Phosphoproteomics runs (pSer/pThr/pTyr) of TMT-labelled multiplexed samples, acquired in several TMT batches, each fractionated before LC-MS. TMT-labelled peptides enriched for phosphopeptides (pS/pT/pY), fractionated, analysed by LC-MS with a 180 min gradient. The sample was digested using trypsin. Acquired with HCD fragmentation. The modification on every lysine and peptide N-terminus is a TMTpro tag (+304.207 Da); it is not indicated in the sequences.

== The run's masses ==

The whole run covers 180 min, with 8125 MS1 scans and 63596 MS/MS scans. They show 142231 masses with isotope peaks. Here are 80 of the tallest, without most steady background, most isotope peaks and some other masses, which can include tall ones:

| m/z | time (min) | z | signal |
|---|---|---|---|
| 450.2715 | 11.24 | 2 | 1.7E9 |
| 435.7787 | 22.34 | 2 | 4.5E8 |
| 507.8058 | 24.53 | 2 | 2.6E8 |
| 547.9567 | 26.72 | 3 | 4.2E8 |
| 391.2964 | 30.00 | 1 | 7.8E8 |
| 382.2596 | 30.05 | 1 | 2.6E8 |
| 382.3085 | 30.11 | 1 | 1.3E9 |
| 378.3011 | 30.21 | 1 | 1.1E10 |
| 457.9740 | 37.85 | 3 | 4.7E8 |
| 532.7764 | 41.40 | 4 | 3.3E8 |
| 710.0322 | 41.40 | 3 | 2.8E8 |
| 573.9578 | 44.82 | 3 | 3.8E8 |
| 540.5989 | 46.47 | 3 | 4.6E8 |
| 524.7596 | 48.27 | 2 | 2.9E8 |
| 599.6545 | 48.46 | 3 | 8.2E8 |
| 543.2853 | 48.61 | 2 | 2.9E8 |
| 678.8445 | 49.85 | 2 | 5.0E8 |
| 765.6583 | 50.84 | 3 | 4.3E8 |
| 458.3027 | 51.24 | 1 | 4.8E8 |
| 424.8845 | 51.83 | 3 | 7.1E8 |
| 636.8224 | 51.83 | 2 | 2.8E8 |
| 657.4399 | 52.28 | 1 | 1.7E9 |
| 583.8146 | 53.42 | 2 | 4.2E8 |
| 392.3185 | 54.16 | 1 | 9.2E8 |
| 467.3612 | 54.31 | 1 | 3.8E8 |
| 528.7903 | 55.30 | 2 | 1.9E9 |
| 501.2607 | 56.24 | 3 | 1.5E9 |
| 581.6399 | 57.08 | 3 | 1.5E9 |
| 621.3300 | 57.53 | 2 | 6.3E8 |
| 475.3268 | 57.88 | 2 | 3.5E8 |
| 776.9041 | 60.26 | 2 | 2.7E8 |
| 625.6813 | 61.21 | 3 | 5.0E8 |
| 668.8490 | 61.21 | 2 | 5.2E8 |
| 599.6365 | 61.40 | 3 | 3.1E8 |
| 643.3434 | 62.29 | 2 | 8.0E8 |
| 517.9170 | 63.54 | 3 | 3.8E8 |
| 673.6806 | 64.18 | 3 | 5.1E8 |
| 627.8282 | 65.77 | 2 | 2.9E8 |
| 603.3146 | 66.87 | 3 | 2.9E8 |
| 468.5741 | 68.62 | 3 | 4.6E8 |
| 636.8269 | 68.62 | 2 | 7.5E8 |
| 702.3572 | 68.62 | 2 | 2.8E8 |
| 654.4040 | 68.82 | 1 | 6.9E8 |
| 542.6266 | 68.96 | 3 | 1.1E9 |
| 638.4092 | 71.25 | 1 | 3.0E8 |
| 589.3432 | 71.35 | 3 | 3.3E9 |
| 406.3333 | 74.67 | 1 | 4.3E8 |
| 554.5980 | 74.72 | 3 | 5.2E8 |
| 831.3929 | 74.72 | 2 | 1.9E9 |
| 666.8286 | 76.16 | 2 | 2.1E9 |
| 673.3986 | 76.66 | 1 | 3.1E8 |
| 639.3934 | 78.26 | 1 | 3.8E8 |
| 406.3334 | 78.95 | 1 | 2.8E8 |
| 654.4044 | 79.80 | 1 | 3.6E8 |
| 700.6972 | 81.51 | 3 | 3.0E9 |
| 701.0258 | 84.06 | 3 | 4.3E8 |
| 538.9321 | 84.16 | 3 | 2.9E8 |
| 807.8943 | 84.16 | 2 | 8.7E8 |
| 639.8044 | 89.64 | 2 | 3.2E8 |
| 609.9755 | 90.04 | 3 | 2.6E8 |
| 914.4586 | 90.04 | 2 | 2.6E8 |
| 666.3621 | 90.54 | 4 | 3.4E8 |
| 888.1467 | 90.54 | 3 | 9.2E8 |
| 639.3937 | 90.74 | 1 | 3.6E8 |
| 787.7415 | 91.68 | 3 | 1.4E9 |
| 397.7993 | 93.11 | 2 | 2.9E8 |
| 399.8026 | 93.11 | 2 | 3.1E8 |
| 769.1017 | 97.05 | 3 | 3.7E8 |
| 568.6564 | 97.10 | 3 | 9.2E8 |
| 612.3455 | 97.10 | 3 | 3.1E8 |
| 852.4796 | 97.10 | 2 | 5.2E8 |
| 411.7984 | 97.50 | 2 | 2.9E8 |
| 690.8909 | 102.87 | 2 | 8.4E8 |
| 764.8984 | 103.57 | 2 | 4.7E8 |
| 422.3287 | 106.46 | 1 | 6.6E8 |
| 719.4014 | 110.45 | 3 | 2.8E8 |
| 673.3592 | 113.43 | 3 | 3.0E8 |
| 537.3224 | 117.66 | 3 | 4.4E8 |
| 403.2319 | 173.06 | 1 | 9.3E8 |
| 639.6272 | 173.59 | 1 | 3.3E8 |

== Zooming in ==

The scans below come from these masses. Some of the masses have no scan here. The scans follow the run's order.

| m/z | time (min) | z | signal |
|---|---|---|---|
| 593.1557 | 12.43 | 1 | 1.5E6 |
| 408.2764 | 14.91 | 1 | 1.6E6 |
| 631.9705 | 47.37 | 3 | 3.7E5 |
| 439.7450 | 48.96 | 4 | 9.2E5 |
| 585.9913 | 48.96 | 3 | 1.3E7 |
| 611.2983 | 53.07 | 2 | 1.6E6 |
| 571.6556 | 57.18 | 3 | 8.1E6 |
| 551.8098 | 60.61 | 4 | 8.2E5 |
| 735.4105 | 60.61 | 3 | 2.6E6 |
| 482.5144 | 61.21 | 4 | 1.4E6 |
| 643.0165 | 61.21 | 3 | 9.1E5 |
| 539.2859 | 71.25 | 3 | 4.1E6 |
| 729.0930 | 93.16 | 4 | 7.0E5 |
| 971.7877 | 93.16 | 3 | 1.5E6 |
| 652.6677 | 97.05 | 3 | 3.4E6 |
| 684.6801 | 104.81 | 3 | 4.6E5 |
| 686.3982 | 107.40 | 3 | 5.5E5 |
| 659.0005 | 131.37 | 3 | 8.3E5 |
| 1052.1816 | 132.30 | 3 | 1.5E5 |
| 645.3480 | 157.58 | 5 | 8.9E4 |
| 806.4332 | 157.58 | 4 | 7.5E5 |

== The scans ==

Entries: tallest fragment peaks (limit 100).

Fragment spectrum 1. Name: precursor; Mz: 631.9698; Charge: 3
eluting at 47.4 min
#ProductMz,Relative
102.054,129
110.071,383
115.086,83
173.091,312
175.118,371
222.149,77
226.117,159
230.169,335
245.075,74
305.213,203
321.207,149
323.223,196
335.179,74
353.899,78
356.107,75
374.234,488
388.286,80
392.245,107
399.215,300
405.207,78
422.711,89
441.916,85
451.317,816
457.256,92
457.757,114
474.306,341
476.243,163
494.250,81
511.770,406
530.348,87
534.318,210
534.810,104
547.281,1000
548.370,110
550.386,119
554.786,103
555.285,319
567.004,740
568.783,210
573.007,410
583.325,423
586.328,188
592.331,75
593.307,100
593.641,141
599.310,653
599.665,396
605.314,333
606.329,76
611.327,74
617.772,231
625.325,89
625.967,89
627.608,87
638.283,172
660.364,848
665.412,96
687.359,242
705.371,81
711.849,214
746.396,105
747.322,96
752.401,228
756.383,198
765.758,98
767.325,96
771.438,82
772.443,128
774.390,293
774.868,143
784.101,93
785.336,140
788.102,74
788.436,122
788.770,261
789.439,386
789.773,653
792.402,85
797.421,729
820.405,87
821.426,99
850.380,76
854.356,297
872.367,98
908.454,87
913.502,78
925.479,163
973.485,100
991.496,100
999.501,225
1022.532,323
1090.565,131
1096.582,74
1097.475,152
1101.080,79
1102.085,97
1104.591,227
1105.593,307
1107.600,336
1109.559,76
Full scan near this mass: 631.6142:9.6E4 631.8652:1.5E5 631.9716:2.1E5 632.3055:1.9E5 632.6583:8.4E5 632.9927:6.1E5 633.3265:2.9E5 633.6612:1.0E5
Putative peptide: S[Phospho]PSESPQHIAATER, almost certain
Fragment ions: 175.118 y1 | 405.207 y3 | 476.243 y4 | 547.281 y5 | 660.364 y6 | 797.421 y7 | 399.215 y7^2 | 925.479 y8 | 1022.532 y9 | 511.770 y9^2 | 1109.559 y10 | 555.285 y10^2 | 711.849 y13^2 | 785.336 b4 | 872.367 b5 | 1097.475 b7 | 617.772 b8^2 | 908.454 y8-17 | 638.283 b3-18 | 687.359 b4-98 | 767.325 b4-18 | 774.390 b5-98 | 854.356 b5-18 | 999.501 b7-98 | 568.783 b8-98^2 | 625.325 b9-98^2 | 599.310 parent-98^3 | 625.967 parent-18^3 | 102.054 E immonium | 110.071 H immonium | 305.213 whole tag

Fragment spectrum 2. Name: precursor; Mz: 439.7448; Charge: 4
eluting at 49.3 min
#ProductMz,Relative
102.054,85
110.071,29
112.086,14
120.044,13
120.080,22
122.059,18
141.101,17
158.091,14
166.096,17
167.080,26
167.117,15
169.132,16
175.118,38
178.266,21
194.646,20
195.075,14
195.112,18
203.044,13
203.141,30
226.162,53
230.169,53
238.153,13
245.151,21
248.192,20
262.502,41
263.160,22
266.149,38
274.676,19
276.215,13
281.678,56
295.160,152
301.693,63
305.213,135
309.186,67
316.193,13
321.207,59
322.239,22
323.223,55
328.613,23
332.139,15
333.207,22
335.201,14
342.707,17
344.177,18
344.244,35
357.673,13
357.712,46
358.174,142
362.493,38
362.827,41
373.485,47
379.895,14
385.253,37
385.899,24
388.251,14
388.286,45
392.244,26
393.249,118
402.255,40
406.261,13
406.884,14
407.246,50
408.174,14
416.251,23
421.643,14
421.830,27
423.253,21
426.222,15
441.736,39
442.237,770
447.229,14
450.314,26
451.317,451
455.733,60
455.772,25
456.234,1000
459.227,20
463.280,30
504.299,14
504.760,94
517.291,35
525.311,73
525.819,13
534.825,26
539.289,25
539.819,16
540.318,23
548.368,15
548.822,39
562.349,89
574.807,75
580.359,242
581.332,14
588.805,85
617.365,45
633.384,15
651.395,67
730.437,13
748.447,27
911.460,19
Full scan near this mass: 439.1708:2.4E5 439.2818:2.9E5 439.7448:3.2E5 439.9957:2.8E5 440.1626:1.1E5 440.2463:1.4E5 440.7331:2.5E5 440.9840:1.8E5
Putative peptide: SRS[Phospho]PVPPAEK, almost certain
Fragment ions: 451.317 y1 | 226.162 y1^2 | 580.359 y2 | 651.395 y3 | 748.447 y4 | 423.253 y5^2 | 392.244 b1 | 274.676 b2^2 | 358.174 b3^2 | 911.460 b5 | 456.234 b5^2 | 504.760 b6^2 | 588.805 b8^2 | 562.349 y2-18 | 281.678 y2-18^2 | 633.384 y3-18 | 730.437 y4-18 | 617.365 b3-98 | 309.186 b3-98^2 | 357.712 b4-98^2 | 407.246 b5-98^2 | 447.229 b5-18^2 | 455.772 b6-98^2 | 504.299 b7-98^2 | 539.819 b8-98^2 | 167.117 internal PP-28 | 195.112 internal PP | 266.149 internal PPA | 102.054 E immonium | 112.086 R-17 immonium | 305.213 whole tag

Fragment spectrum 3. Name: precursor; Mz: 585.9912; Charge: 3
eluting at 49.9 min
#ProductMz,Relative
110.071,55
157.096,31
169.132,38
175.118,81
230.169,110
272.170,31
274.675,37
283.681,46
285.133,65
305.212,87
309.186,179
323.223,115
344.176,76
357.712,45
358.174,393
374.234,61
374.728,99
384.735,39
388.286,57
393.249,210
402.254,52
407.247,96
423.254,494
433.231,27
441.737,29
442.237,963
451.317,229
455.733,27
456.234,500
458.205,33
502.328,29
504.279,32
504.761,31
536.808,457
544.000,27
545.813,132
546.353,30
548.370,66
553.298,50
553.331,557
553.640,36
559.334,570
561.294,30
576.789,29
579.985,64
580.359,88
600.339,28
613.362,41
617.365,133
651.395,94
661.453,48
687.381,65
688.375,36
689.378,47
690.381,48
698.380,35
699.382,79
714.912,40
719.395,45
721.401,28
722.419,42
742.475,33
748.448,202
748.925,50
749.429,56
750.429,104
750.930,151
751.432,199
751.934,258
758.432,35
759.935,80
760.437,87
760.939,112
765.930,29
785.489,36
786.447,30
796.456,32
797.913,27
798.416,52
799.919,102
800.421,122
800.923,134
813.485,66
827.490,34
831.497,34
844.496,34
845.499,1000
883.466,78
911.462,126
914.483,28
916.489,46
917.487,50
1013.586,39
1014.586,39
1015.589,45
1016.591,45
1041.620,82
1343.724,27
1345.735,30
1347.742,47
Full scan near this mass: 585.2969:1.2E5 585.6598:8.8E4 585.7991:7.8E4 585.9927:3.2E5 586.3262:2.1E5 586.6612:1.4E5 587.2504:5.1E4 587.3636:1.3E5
Same neutral mass as scan 2, in a different charge state. Recurring here: scan 2's b5, b5^2, b6^2, y1, y2, y3, y4 and y5^2.
Putative peptide: SRS[Phospho]PVPPAEK, highly likely; or S[Phospho]RSPVPPAEK, less likely
Fragment ions for the leading candidate: 451.317 y1 | 580.359 y2 | 651.395 y3 | 748.448 y4 | 374.728 y4^2 | 845.499 y5 | 423.254 y5^2 | 1041.620 y7 | 274.675 b2^2 | 358.174 b3^2 | 911.462 b5 | 456.234 b5^2 | 504.761 b6^2 | 827.490 y5-18 | 617.365 b3-98 | 309.186 b3-98^2 | 357.712 b4-98^2 | 813.485 b5-98 | 407.247 b5-98^2 | 883.466 a5 | 553.331 parent-98^3 | 579.985 parent-18^3 | 305.212 whole tag

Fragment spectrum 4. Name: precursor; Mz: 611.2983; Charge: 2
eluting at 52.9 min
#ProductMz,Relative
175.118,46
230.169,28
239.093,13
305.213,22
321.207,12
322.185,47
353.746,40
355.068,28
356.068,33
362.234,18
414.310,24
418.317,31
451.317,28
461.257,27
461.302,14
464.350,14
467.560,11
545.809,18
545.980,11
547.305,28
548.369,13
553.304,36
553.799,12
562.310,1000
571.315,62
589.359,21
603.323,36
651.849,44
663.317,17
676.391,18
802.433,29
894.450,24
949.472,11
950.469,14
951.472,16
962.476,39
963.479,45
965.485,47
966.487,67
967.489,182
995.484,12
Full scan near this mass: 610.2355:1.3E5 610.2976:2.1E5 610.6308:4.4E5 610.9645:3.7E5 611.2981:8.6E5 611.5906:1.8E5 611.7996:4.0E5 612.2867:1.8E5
Putative peptide: GVGASGS[Phospho]FR, more likely than not
Fragment ions: 175.118 y1 | 322.185 y2 | 362.234 b1 | 461.302 b2 | 589.359 b4 | 676.391 b5 | 663.317 y7-98 | 802.433 b7-98 | 562.310 parent-98^2 | 305.213 whole tag

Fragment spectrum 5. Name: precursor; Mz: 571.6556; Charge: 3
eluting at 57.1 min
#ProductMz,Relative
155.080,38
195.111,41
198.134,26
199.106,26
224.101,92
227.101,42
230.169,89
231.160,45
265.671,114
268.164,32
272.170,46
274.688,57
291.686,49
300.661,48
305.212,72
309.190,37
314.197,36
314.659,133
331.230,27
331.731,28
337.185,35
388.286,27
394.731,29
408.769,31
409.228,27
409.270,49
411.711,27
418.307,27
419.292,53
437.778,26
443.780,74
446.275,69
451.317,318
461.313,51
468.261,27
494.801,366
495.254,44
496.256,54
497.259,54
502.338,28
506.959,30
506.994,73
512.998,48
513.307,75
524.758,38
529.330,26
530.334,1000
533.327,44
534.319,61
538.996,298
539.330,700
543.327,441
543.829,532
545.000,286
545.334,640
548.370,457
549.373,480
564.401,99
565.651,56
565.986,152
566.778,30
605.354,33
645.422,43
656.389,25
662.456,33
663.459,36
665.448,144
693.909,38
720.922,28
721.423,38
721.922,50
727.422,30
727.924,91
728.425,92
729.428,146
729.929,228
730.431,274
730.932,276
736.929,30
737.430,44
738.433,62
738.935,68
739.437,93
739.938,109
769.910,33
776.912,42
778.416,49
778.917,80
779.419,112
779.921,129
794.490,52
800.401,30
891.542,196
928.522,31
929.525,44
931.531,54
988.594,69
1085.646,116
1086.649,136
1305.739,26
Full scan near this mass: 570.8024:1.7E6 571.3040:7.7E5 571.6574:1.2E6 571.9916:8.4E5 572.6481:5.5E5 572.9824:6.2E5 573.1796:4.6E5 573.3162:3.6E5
Putative peptide: RS[Phospho]PPPETIK, almost certain
Fragment ions: 451.317 y1 | 564.401 y2 | 665.448 y3 | 794.490 y4 | 891.542 y5 | 446.275 y5^2 | 988.594 y6 | 494.801 y6^2 | 1085.646 y7 | 543.327 y7^2 | 461.313 b1 | 231.160 b1^2 | 314.659 b2^2 | 411.711 b4^2 | 524.758 b6^2 | 534.319 y7-18^2 | 530.334 b2-98 | 265.671 b2-98^2 | 314.197 b3-98^2 | 538.996 parent-98^3 | 565.651 parent-18^3 | 305.212 whole tag | 543.829 y7^2 13C | 1086.649 y7 13C

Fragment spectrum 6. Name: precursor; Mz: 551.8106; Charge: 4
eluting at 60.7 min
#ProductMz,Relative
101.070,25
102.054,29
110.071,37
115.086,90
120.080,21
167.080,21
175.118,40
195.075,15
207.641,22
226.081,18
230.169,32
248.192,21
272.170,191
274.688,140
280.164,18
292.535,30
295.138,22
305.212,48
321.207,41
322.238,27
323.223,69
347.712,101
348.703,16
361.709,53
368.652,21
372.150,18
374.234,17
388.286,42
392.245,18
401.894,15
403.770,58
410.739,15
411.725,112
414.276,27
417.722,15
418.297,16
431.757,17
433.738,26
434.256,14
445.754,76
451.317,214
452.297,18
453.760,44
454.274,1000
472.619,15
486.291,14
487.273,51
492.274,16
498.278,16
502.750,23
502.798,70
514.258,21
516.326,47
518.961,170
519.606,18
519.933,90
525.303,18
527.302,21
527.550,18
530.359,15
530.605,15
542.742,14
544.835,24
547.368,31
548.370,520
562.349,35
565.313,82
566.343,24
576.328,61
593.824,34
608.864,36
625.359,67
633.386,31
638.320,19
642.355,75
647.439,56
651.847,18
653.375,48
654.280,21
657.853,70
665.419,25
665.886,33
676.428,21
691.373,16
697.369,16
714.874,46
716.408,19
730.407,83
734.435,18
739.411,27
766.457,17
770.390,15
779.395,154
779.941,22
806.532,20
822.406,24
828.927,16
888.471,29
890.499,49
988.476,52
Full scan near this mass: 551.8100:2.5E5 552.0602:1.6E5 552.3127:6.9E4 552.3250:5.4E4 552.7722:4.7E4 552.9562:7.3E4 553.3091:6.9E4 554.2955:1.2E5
Putative peptide: KS[Phospho]PQGQNEVPK, almost certain
Fragment ions: 451.317 y1 | 548.370 y2 | 274.688 y2^2 | 647.439 y3 | 565.313 b4^2 | 593.824 b5^2 | 657.853 b6^2 | 714.874 b7^2 | 779.395 b8^2 | 828.927 b9^2 | 530.359 y2-18 | 806.532 b2-98 | 403.770 b2-98^2 | 452.297 b3-98^2 | 492.274 b3-18^2 | 516.326 b4-98^2 | 544.835 b5-98^2 | 608.864 b6-98^2 | 665.886 b7-98^2 | 730.407 b8-98^2 | 770.390 b8-18^2 | 779.941 b9-98^2 | 372.150 internal QNE | 654.280 internal PQGQNE | 101.070 Q immonium | 102.054 E immonium | 305.212 whole tag

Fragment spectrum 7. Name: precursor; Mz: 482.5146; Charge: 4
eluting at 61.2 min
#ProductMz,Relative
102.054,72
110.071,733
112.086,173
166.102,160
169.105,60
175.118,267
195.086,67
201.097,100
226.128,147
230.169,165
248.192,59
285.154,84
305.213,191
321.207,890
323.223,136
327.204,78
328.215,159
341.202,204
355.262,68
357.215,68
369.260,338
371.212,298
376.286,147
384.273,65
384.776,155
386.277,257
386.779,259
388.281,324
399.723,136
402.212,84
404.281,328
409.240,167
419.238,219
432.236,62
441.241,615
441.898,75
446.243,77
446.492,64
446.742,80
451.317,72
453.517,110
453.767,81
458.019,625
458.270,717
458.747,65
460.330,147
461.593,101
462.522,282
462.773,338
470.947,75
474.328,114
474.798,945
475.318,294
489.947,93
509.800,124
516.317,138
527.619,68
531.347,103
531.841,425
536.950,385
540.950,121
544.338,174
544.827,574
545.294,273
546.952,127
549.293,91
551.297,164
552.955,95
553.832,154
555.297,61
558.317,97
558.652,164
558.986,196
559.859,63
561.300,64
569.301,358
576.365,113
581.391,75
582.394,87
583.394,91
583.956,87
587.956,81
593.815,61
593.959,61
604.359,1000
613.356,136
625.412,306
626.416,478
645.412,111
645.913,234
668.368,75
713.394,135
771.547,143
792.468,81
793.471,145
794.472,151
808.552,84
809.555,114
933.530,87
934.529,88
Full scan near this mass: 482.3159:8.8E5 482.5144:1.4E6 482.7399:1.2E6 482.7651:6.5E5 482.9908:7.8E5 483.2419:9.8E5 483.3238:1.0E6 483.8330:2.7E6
Putative peptide: VAEHGT[Phospho]PKPFR, almost certain
Fragment ions: 175.118 y1 | 419.238 y3 | 474.798 y5^2 | 593.815 y7^2 | 441.898 y8^3 | 404.281 b1 | 475.318 b2 | 604.359 b3 | 371.212 b4^2 | 399.723 b5^2 | 402.212 y3-17 | 516.317 y6-98^2 | 544.827 y7-98^2 | 613.356 y8-98^2 | 713.394 y10-98^2 | 441.241 b6-98^2 | 376.286 a1 | 576.365 a3 | 458.019 parent-98^4 | 102.054 E immonium | 110.071 H immonium | 112.086 R-17 immonium | 305.213 whole tag | 458.270 parent-98^4 13C

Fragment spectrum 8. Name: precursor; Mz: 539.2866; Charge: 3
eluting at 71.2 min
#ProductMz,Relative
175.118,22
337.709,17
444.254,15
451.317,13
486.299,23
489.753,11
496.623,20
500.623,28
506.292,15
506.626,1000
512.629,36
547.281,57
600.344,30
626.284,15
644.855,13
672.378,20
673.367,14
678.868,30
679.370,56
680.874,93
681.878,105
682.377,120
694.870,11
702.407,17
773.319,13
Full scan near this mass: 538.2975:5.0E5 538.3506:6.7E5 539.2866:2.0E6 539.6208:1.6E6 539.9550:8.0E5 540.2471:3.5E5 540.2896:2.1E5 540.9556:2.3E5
Putative peptide: SLGS[Phospho]ALRPSTSR, less likely; or S[Phospho]LGSALRPSTSR, less likely
Fragment ions for the leading candidate: 175.118 y1 | 547.281 y5 | 444.254 y8^2 | 702.407 b5-98 | 486.299 b7-98^2 | 672.378 b11-98^2 | 506.626 parent-98^3

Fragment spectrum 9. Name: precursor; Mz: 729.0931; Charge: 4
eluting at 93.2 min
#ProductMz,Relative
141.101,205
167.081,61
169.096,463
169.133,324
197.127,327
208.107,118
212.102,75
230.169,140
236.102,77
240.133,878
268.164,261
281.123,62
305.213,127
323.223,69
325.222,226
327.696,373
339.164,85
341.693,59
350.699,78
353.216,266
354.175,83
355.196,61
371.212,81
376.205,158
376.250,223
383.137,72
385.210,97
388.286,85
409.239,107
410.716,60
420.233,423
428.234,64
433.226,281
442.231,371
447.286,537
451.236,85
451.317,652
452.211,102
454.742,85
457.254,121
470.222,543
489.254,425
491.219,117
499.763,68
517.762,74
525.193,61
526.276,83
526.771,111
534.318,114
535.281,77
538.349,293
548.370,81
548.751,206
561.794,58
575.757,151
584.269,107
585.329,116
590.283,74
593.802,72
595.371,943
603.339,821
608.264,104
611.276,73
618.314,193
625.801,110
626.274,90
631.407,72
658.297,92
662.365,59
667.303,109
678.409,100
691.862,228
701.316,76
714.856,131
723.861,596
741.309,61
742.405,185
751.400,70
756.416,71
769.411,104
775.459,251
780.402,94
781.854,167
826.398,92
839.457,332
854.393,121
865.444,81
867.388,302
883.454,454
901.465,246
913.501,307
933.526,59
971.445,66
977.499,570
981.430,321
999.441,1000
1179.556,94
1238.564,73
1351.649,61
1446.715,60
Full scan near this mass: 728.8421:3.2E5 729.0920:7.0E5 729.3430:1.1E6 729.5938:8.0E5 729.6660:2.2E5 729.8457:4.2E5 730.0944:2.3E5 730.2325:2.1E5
Putative peptide: AASS[Phospho]PSNPAALPVASDSS[Phospho]PM[Oxidation]GSK, more likely than not; or AASS[Phospho]PSNPAALPVAS[Phospho]DSSPM[Oxidation]GSK, less likely; or AASS[Phospho]PSNPAALPVASDS[Phospho]SPM[Oxidation]GSK, less likely
Fragment ions for the leading candidate: 451.317 y1 | 538.349 y2 | 595.371 y3 | 742.405 y4 | 839.457 y5 | 420.233 y5^2 | 781.854 y12^2 | 376.250 b1 | 447.286 b2 | 534.318 b3 | 701.316 b4 | 999.441 b7 | 1238.564 b10 | 1351.649 b11 | 678.409 y4-64 | 775.459 y5-64 | 454.742 y6-98^2 | 603.339 b4-98 | 867.388 b6-18 | 901.465 b7-98 | 981.430 b7-18 | 971.445 a7 | 240.133 internal PAA | 268.164 internal PVA | 353.216 internal PAAL | 354.175 internal NPAA | 355.196 internal PVAS | 470.222 internal PVASD | 305.213 whole tag

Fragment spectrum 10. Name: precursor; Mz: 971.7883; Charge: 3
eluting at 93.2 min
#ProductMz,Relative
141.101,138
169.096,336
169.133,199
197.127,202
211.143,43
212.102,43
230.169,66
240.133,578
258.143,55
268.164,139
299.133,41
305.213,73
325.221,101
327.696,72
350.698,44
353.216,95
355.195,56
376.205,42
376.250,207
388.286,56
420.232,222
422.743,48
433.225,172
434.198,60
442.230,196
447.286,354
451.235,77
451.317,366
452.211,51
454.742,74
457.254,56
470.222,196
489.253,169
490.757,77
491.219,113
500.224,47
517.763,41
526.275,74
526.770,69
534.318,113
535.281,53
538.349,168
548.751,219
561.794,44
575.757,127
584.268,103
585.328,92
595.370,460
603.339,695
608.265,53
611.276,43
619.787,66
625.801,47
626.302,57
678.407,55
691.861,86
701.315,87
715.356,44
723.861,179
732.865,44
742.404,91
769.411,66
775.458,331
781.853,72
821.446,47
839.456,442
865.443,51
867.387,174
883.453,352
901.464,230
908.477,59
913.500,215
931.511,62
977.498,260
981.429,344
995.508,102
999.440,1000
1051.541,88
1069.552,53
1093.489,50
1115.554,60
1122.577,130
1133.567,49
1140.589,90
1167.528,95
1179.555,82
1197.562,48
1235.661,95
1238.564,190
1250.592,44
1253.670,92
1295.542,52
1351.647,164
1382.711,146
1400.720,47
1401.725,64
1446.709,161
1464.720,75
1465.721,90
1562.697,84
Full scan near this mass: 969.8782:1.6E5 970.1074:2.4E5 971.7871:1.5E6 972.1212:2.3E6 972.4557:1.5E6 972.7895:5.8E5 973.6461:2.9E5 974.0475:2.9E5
Putative peptide: AASS[Phospho]PSNPAALPVASDSS[Phospho]PM[Oxidation]GSK, highly likely
Fragment ions: 451.317 y1 | 538.349 y2 | 595.370 y3 | 742.404 y4 | 839.456 y5 | 420.232 y5^2 | 1093.489 y7 | 1295.542 y9 | 1562.697 y12 | 781.853 y12^2 | 376.250 b1 | 447.286 b2 | 534.318 b3 | 701.315 b4 | 999.440 b7 | 1167.528 b9 | 1238.564 b10 | 1351.647 b11 | 678.407 y4-64 | 775.458 y5-64 | 821.446 y5-18 | 908.477 y6-98 | 454.742 y6-98^2 | 995.508 y7-98 | 1197.562 y9-98 | 1464.720 y12-98 | 732.865 y12-98^2 | 603.339 b4-98 | 867.387 b6-18 | 901.464 b7-98 | 981.429 b7-18 | 1069.552 b9-98 | 1140.589 b10-98 | 1253.670 b11-98 | 141.101 internal PA-28 | 169.096 internal PA | 169.133 internal PV-28 | 197.127 internal PV | 211.143 internal LP | 212.102 internal NP | 240.133 internal PAA | 258.143 internal VAS | 268.164 internal PVA | 299.133 internal PSN | 353.216 internal PAAL | 355.195 internal PVAS | 470.222 internal PVASD | 305.213 whole tag | 1465.721 y12-98 13C

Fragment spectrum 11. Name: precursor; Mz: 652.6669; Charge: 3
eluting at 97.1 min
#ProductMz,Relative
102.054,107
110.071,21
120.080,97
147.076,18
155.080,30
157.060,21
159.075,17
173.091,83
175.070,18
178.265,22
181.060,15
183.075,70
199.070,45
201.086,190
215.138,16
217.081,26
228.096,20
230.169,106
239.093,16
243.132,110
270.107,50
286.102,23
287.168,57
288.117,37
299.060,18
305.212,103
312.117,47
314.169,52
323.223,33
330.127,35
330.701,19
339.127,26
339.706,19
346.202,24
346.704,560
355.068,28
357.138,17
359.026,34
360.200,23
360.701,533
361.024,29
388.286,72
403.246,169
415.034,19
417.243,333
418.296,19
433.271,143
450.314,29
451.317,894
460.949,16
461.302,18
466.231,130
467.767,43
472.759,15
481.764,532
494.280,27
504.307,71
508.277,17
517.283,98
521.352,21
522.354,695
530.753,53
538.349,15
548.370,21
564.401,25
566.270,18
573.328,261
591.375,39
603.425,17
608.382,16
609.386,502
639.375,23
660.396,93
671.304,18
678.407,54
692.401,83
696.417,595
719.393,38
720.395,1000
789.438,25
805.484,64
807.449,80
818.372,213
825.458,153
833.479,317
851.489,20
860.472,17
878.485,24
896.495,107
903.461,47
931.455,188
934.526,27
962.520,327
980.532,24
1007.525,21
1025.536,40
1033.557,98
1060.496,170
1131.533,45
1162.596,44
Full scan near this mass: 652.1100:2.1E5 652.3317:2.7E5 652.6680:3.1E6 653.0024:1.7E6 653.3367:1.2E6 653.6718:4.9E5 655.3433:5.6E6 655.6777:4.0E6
Putative peptide: QAS[Phospho]FLEAESSAK, almost certain
Fragment ions: 451.317 y1 | 522.354 y2 | 609.386 y3 | 696.417 y4 | 825.458 y5 | 896.495 y6 | 1025.536 y7 | 433.271 b1 | 504.307 b2 | 671.304 b3 | 818.372 b4 | 931.455 b5 | 1060.496 b6 | 1131.533 b7 | 591.375 y3-18 | 678.407 y4-18 | 339.706 y4-18^2 | 807.449 y5-18 | 878.485 y6-18 | 1007.525 y7-18 | 573.328 b3-98 | 720.395 b4-98 | 833.479 b5-98 | 962.520 b6-98 | 1033.557 b7-98 | 1162.596 b8-98 | 903.461 a5 | 147.076 internal SS-28 | 157.060 internal SS-18 | 159.075 internal SA | 173.091 internal EA-28 | 175.070 internal SS | 183.075 internal EA-18 | 199.070 internal ES-18 | 201.086 internal EA | 215.138 internal LE-28 | 217.081 internal ES | 243.132 internal LE | 270.107 internal AES-18 | 288.117 internal AES | 312.117 internal EAE-18 | 314.169 internal LEA | 330.127 internal EAE | 102.054 E immonium | 120.080 F immonium | 305.212 whole tag

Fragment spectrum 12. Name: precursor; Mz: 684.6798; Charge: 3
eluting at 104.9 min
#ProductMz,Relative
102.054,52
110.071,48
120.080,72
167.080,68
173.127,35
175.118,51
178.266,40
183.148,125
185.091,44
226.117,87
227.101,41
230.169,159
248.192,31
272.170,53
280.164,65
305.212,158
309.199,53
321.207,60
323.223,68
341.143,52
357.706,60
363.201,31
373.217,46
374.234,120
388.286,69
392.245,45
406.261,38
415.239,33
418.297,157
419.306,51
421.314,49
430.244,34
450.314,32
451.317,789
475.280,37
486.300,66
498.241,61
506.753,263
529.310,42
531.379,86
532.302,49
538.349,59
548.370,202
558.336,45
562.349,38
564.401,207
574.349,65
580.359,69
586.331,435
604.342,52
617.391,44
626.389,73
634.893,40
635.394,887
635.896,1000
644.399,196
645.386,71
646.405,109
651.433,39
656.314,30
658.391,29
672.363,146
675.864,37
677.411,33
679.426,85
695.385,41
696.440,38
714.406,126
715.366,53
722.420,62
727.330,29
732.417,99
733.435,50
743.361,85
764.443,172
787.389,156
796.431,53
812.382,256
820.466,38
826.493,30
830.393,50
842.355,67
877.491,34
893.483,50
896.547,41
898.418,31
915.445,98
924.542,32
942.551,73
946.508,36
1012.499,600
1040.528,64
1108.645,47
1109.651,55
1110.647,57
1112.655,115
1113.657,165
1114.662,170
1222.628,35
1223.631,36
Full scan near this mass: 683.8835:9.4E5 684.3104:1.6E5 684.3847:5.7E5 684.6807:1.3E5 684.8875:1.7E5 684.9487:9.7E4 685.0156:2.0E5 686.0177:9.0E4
Putative peptide: TS[Phospho]GISPLPQDGELTPR, highly likely
Fragment ions: 175.118 y1 | 272.170 y2 | 373.217 y3 | 486.300 y4 | 672.363 y6 | 787.389 y7 | 915.445 y8 | 1012.499 y9 | 506.753 y9^2 | 1222.628 y11 | 406.261 b1 | 743.361 b4 | 830.393 b5 | 1040.528 b7 | 898.418 y8-17 | 498.241 y9-17^2 | 475.280 b2-98 | 532.302 b3-98 | 645.386 b4-98 | 732.417 b5-98 | 812.382 b5-18 | 942.551 b7-98 | 715.366 a4 | 341.143 internal PQD | 102.054 E immonium | 305.212 whole tag | 1223.631 y11 13C

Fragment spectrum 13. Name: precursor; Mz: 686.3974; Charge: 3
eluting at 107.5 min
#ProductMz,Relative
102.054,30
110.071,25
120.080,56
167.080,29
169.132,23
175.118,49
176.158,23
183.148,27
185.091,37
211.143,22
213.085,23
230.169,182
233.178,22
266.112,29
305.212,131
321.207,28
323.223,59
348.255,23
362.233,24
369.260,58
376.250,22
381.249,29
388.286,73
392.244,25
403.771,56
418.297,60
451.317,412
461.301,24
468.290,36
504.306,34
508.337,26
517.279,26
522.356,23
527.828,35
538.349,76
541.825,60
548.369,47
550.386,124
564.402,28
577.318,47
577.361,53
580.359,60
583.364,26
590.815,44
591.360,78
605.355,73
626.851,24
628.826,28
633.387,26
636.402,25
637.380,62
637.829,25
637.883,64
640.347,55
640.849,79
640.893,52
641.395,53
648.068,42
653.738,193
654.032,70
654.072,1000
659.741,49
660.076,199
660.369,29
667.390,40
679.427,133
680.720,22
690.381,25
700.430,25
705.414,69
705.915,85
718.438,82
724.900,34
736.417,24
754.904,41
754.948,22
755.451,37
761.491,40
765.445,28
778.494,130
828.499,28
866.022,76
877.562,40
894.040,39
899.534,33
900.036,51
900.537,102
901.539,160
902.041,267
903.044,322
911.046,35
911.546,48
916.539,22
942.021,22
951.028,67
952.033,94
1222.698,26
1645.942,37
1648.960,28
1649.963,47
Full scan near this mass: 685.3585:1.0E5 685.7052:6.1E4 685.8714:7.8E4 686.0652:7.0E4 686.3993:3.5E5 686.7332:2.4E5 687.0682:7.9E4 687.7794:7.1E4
Putative peptide: KS[Phospho]EFVVEVK, almost certain
Fragment ions: 451.317 y1 | 550.386 y2 | 679.427 y3 | 778.494 y4 | 877.562 y5 | 369.260 b1^2 | 517.279 b3^2 | 590.815 b4^2 | 640.347 b5^2 | 504.306 y6-17^2 | 1222.698 y8-98 | 403.771 b2-98^2 | 468.290 b3-98^2 | 541.825 b4-98^2 | 591.360 b5-98^2 | 640.893 b6-98^2 | 705.414 b7-98^2 | 754.948 b8-98^2 | 653.738 parent-98^3 | 680.720 parent-17^3 | 102.054 E immonium | 120.080 F immonium | 305.212 whole tag | 640.849 b5^2 13C | 641.395 b6-98^2 13C | 705.915 b7-98^2 13C | 755.451 b8-98^2 13C

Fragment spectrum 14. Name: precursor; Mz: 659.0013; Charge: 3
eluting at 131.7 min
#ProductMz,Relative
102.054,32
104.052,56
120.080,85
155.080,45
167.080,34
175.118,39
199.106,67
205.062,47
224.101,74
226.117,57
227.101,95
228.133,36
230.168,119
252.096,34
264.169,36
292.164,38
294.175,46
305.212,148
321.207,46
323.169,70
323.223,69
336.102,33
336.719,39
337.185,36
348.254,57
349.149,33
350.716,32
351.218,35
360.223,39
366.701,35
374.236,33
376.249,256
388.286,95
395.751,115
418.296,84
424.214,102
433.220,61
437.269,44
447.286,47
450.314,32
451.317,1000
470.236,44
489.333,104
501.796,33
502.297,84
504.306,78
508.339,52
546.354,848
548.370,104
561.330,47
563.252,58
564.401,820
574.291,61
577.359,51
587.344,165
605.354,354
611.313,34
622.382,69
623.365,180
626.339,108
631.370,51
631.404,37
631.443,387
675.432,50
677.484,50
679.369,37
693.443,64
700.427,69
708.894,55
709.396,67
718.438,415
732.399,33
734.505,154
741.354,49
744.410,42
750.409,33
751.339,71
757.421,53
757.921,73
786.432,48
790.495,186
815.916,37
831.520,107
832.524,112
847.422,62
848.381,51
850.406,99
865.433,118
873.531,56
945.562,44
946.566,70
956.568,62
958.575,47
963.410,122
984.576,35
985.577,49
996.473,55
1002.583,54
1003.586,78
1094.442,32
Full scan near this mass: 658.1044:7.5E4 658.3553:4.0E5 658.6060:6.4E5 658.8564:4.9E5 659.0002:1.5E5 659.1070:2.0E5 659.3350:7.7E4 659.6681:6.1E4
Putative peptide: ASS[Phospho]FADMM[Oxidation]GILK, more likely than not; or AS[Phospho]SFADMM[Oxidation]GILK, less likely
Fragment ions for the leading candidate: 451.317 y1 | 564.401 y2 | 677.484 y3 | 734.505 y4 | 376.249 b1 | 848.381 b5 | 963.410 b6 | 1094.442 b7 | 679.369 b4-98 | 750.409 b5-98 | 865.433 b6-98 | 996.473 b7-98 | 348.254 a1 | 626.339 parent-98^3 | 336.102 internal MM[Oxidation]G | 104.052 M immonium | 120.080 F immonium | 305.212 whole tag

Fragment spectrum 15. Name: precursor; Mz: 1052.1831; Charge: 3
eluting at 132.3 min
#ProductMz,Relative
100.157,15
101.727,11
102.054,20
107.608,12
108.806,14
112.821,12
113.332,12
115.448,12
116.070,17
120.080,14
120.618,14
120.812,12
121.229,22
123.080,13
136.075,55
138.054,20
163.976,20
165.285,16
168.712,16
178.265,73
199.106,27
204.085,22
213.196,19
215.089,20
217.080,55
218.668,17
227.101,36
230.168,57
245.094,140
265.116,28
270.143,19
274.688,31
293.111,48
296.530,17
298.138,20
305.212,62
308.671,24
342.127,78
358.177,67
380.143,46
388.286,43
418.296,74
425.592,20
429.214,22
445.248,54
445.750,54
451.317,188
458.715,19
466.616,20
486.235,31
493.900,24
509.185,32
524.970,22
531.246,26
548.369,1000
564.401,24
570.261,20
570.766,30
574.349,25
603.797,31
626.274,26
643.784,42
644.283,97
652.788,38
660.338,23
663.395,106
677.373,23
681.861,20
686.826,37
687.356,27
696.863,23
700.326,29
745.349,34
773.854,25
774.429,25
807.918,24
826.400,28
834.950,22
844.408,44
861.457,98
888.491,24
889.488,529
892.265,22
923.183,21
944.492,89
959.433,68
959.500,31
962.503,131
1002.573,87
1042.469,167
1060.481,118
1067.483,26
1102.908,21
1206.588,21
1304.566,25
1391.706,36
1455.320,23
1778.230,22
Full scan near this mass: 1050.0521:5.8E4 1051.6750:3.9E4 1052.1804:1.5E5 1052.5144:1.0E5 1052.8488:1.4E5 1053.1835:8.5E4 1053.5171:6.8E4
Putative peptide: LSS[Phospho]TADTPM[Oxidation]LAGVSEYELPEDPK, about even; or LS[Phospho]STADTPM[Oxidation]LAGVSEYELPEDPK, less likely; or LSST[Phospho]ADTPM[Oxidation]LAGVSEYELPEDPK, less likely
Fragment ions for the leading candidate: 451.317 y1 | 548.369 y2 | 274.688 y2^2 | 663.395 y3 | 889.488 y5 | 445.248 y5^2 | 1002.573 y6 | 418.296 b1 | 844.408 b5 | 959.433 b6 | 1060.481 b7 | 1304.566 b9 | 774.429 y4-18 | 574.349 b3-98 | 826.400 b5-18 | 861.457 b6-98 | 962.503 b7-98 | 1042.469 b7-18 | 1206.588 b9-98 | 199.106 internal TP | 217.080 internal DT | 227.101 internal PE | 245.094 internal PM[Oxidation] | 265.116 internal EY-28 | 293.111 internal EY | 342.127 internal PED | 358.177 internal PM[Oxidation]L | 380.143 internal SEY | 429.214 internal PM[Oxidation]LA | 486.235 internal PM[Oxidation]LAG | 509.185 internal SEYE | 102.054 E immonium | 136.075 Y immonium | 305.212 whole tag | 445.750 y5^2 13C

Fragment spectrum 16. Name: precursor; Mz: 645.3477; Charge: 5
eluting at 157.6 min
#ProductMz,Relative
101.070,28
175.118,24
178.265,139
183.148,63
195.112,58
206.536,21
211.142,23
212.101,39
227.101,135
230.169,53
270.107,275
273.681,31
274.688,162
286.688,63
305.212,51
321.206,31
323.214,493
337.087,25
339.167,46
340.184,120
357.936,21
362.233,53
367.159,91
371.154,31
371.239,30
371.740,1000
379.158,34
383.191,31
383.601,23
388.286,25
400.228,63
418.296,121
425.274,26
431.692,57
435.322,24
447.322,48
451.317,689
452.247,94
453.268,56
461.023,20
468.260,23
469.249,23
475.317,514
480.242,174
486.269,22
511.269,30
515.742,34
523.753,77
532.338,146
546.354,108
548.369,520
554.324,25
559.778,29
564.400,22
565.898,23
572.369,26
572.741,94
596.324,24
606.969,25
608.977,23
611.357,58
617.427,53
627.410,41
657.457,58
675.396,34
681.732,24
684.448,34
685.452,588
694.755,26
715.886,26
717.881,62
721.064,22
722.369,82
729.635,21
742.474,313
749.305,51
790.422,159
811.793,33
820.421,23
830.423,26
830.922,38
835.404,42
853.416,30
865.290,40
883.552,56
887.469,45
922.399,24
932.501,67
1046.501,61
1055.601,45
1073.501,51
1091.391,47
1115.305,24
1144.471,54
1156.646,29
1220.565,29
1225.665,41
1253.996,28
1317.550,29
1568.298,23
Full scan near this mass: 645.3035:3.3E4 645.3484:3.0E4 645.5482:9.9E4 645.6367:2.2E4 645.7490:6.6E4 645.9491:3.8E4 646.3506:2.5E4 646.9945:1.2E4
Putative peptide: GIPLPTGDTS[Phospho]PEPELLPGDPLPPPK, almost certain
Fragment ions: 451.317 y1 | 548.369 y2 | 274.688 y2^2 | 323.214 y3^2 | 742.474 y4 | 371.740 y4^2 | 611.357 y9^2 | 362.233 b1 | 475.317 b2 | 572.369 b3 | 685.452 b4 | 883.552 b6 | 1055.601 b8 | 1156.646 b9 | 627.410 y3-18 | 554.324 y8-17^2 | 1225.665 b10-98 | 447.322 a2 | 657.457 a4 | 183.148 internal IP-28 | 195.112 internal PP | 211.142 internal IP | 227.101 internal PE | 270.107 internal PGD | 340.184 internal PEL | 367.159 internal PGDP | 371.154 internal PTGD | 383.191 internal LPGD | 453.268 internal PELL | 480.242 internal PGDPL | 305.212 whole tag

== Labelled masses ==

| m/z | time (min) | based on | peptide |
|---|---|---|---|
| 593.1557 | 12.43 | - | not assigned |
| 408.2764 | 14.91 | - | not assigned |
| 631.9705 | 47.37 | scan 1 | S[Phospho]PSESPQHIAATER |
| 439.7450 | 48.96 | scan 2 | SRS[Phospho]PVPPAEK |
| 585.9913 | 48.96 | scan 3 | SRS[Phospho]PVPPAEK (site uncertain) |
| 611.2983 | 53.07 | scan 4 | GVGASGS[Phospho]FR (uncertain) |
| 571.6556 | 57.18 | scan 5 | RS[Phospho]PPPETIK |
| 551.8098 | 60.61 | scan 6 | KS[Phospho]PQGQNEVPK |
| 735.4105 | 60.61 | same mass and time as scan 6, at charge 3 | KS[Phospho]PQGQNEVPK |
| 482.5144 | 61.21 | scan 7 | VAEHGT[Phospho]PKPFR |
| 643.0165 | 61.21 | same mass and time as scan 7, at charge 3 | VAEHGT[Phospho]PKPFR |
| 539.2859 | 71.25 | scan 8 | SLGS[Phospho]ALRPSTSR (only a guess) |
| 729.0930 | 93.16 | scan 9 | AASS[Phospho]PSNPAALPVASDSS[Phospho]PM[Oxidation]GSK (site uncertain) |
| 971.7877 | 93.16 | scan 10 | AASS[Phospho]PSNPAALPVASDSS[Phospho]PM[Oxidation]GSK |
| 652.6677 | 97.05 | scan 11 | QAS[Phospho]FLEAESSAK |
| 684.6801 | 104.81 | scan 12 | TS[Phospho]GISPLPQDGELTPR |
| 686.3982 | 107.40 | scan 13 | KS[Phospho]EFVVEVK |
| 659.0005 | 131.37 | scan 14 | ASS[Phospho]FADMM[Oxidation]GILK (site uncertain) |
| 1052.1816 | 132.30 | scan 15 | LSS[Phospho]TADTPM[Oxidation]LAGVSEYELPEDPK (site uncertain) |
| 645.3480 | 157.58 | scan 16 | GIPLPTGDTS[Phospho]PEPELLPGDPLPPPK |
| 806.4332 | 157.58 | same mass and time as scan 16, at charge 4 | GIPLPTGDTS[Phospho]PEPELLPGDPLPPPK |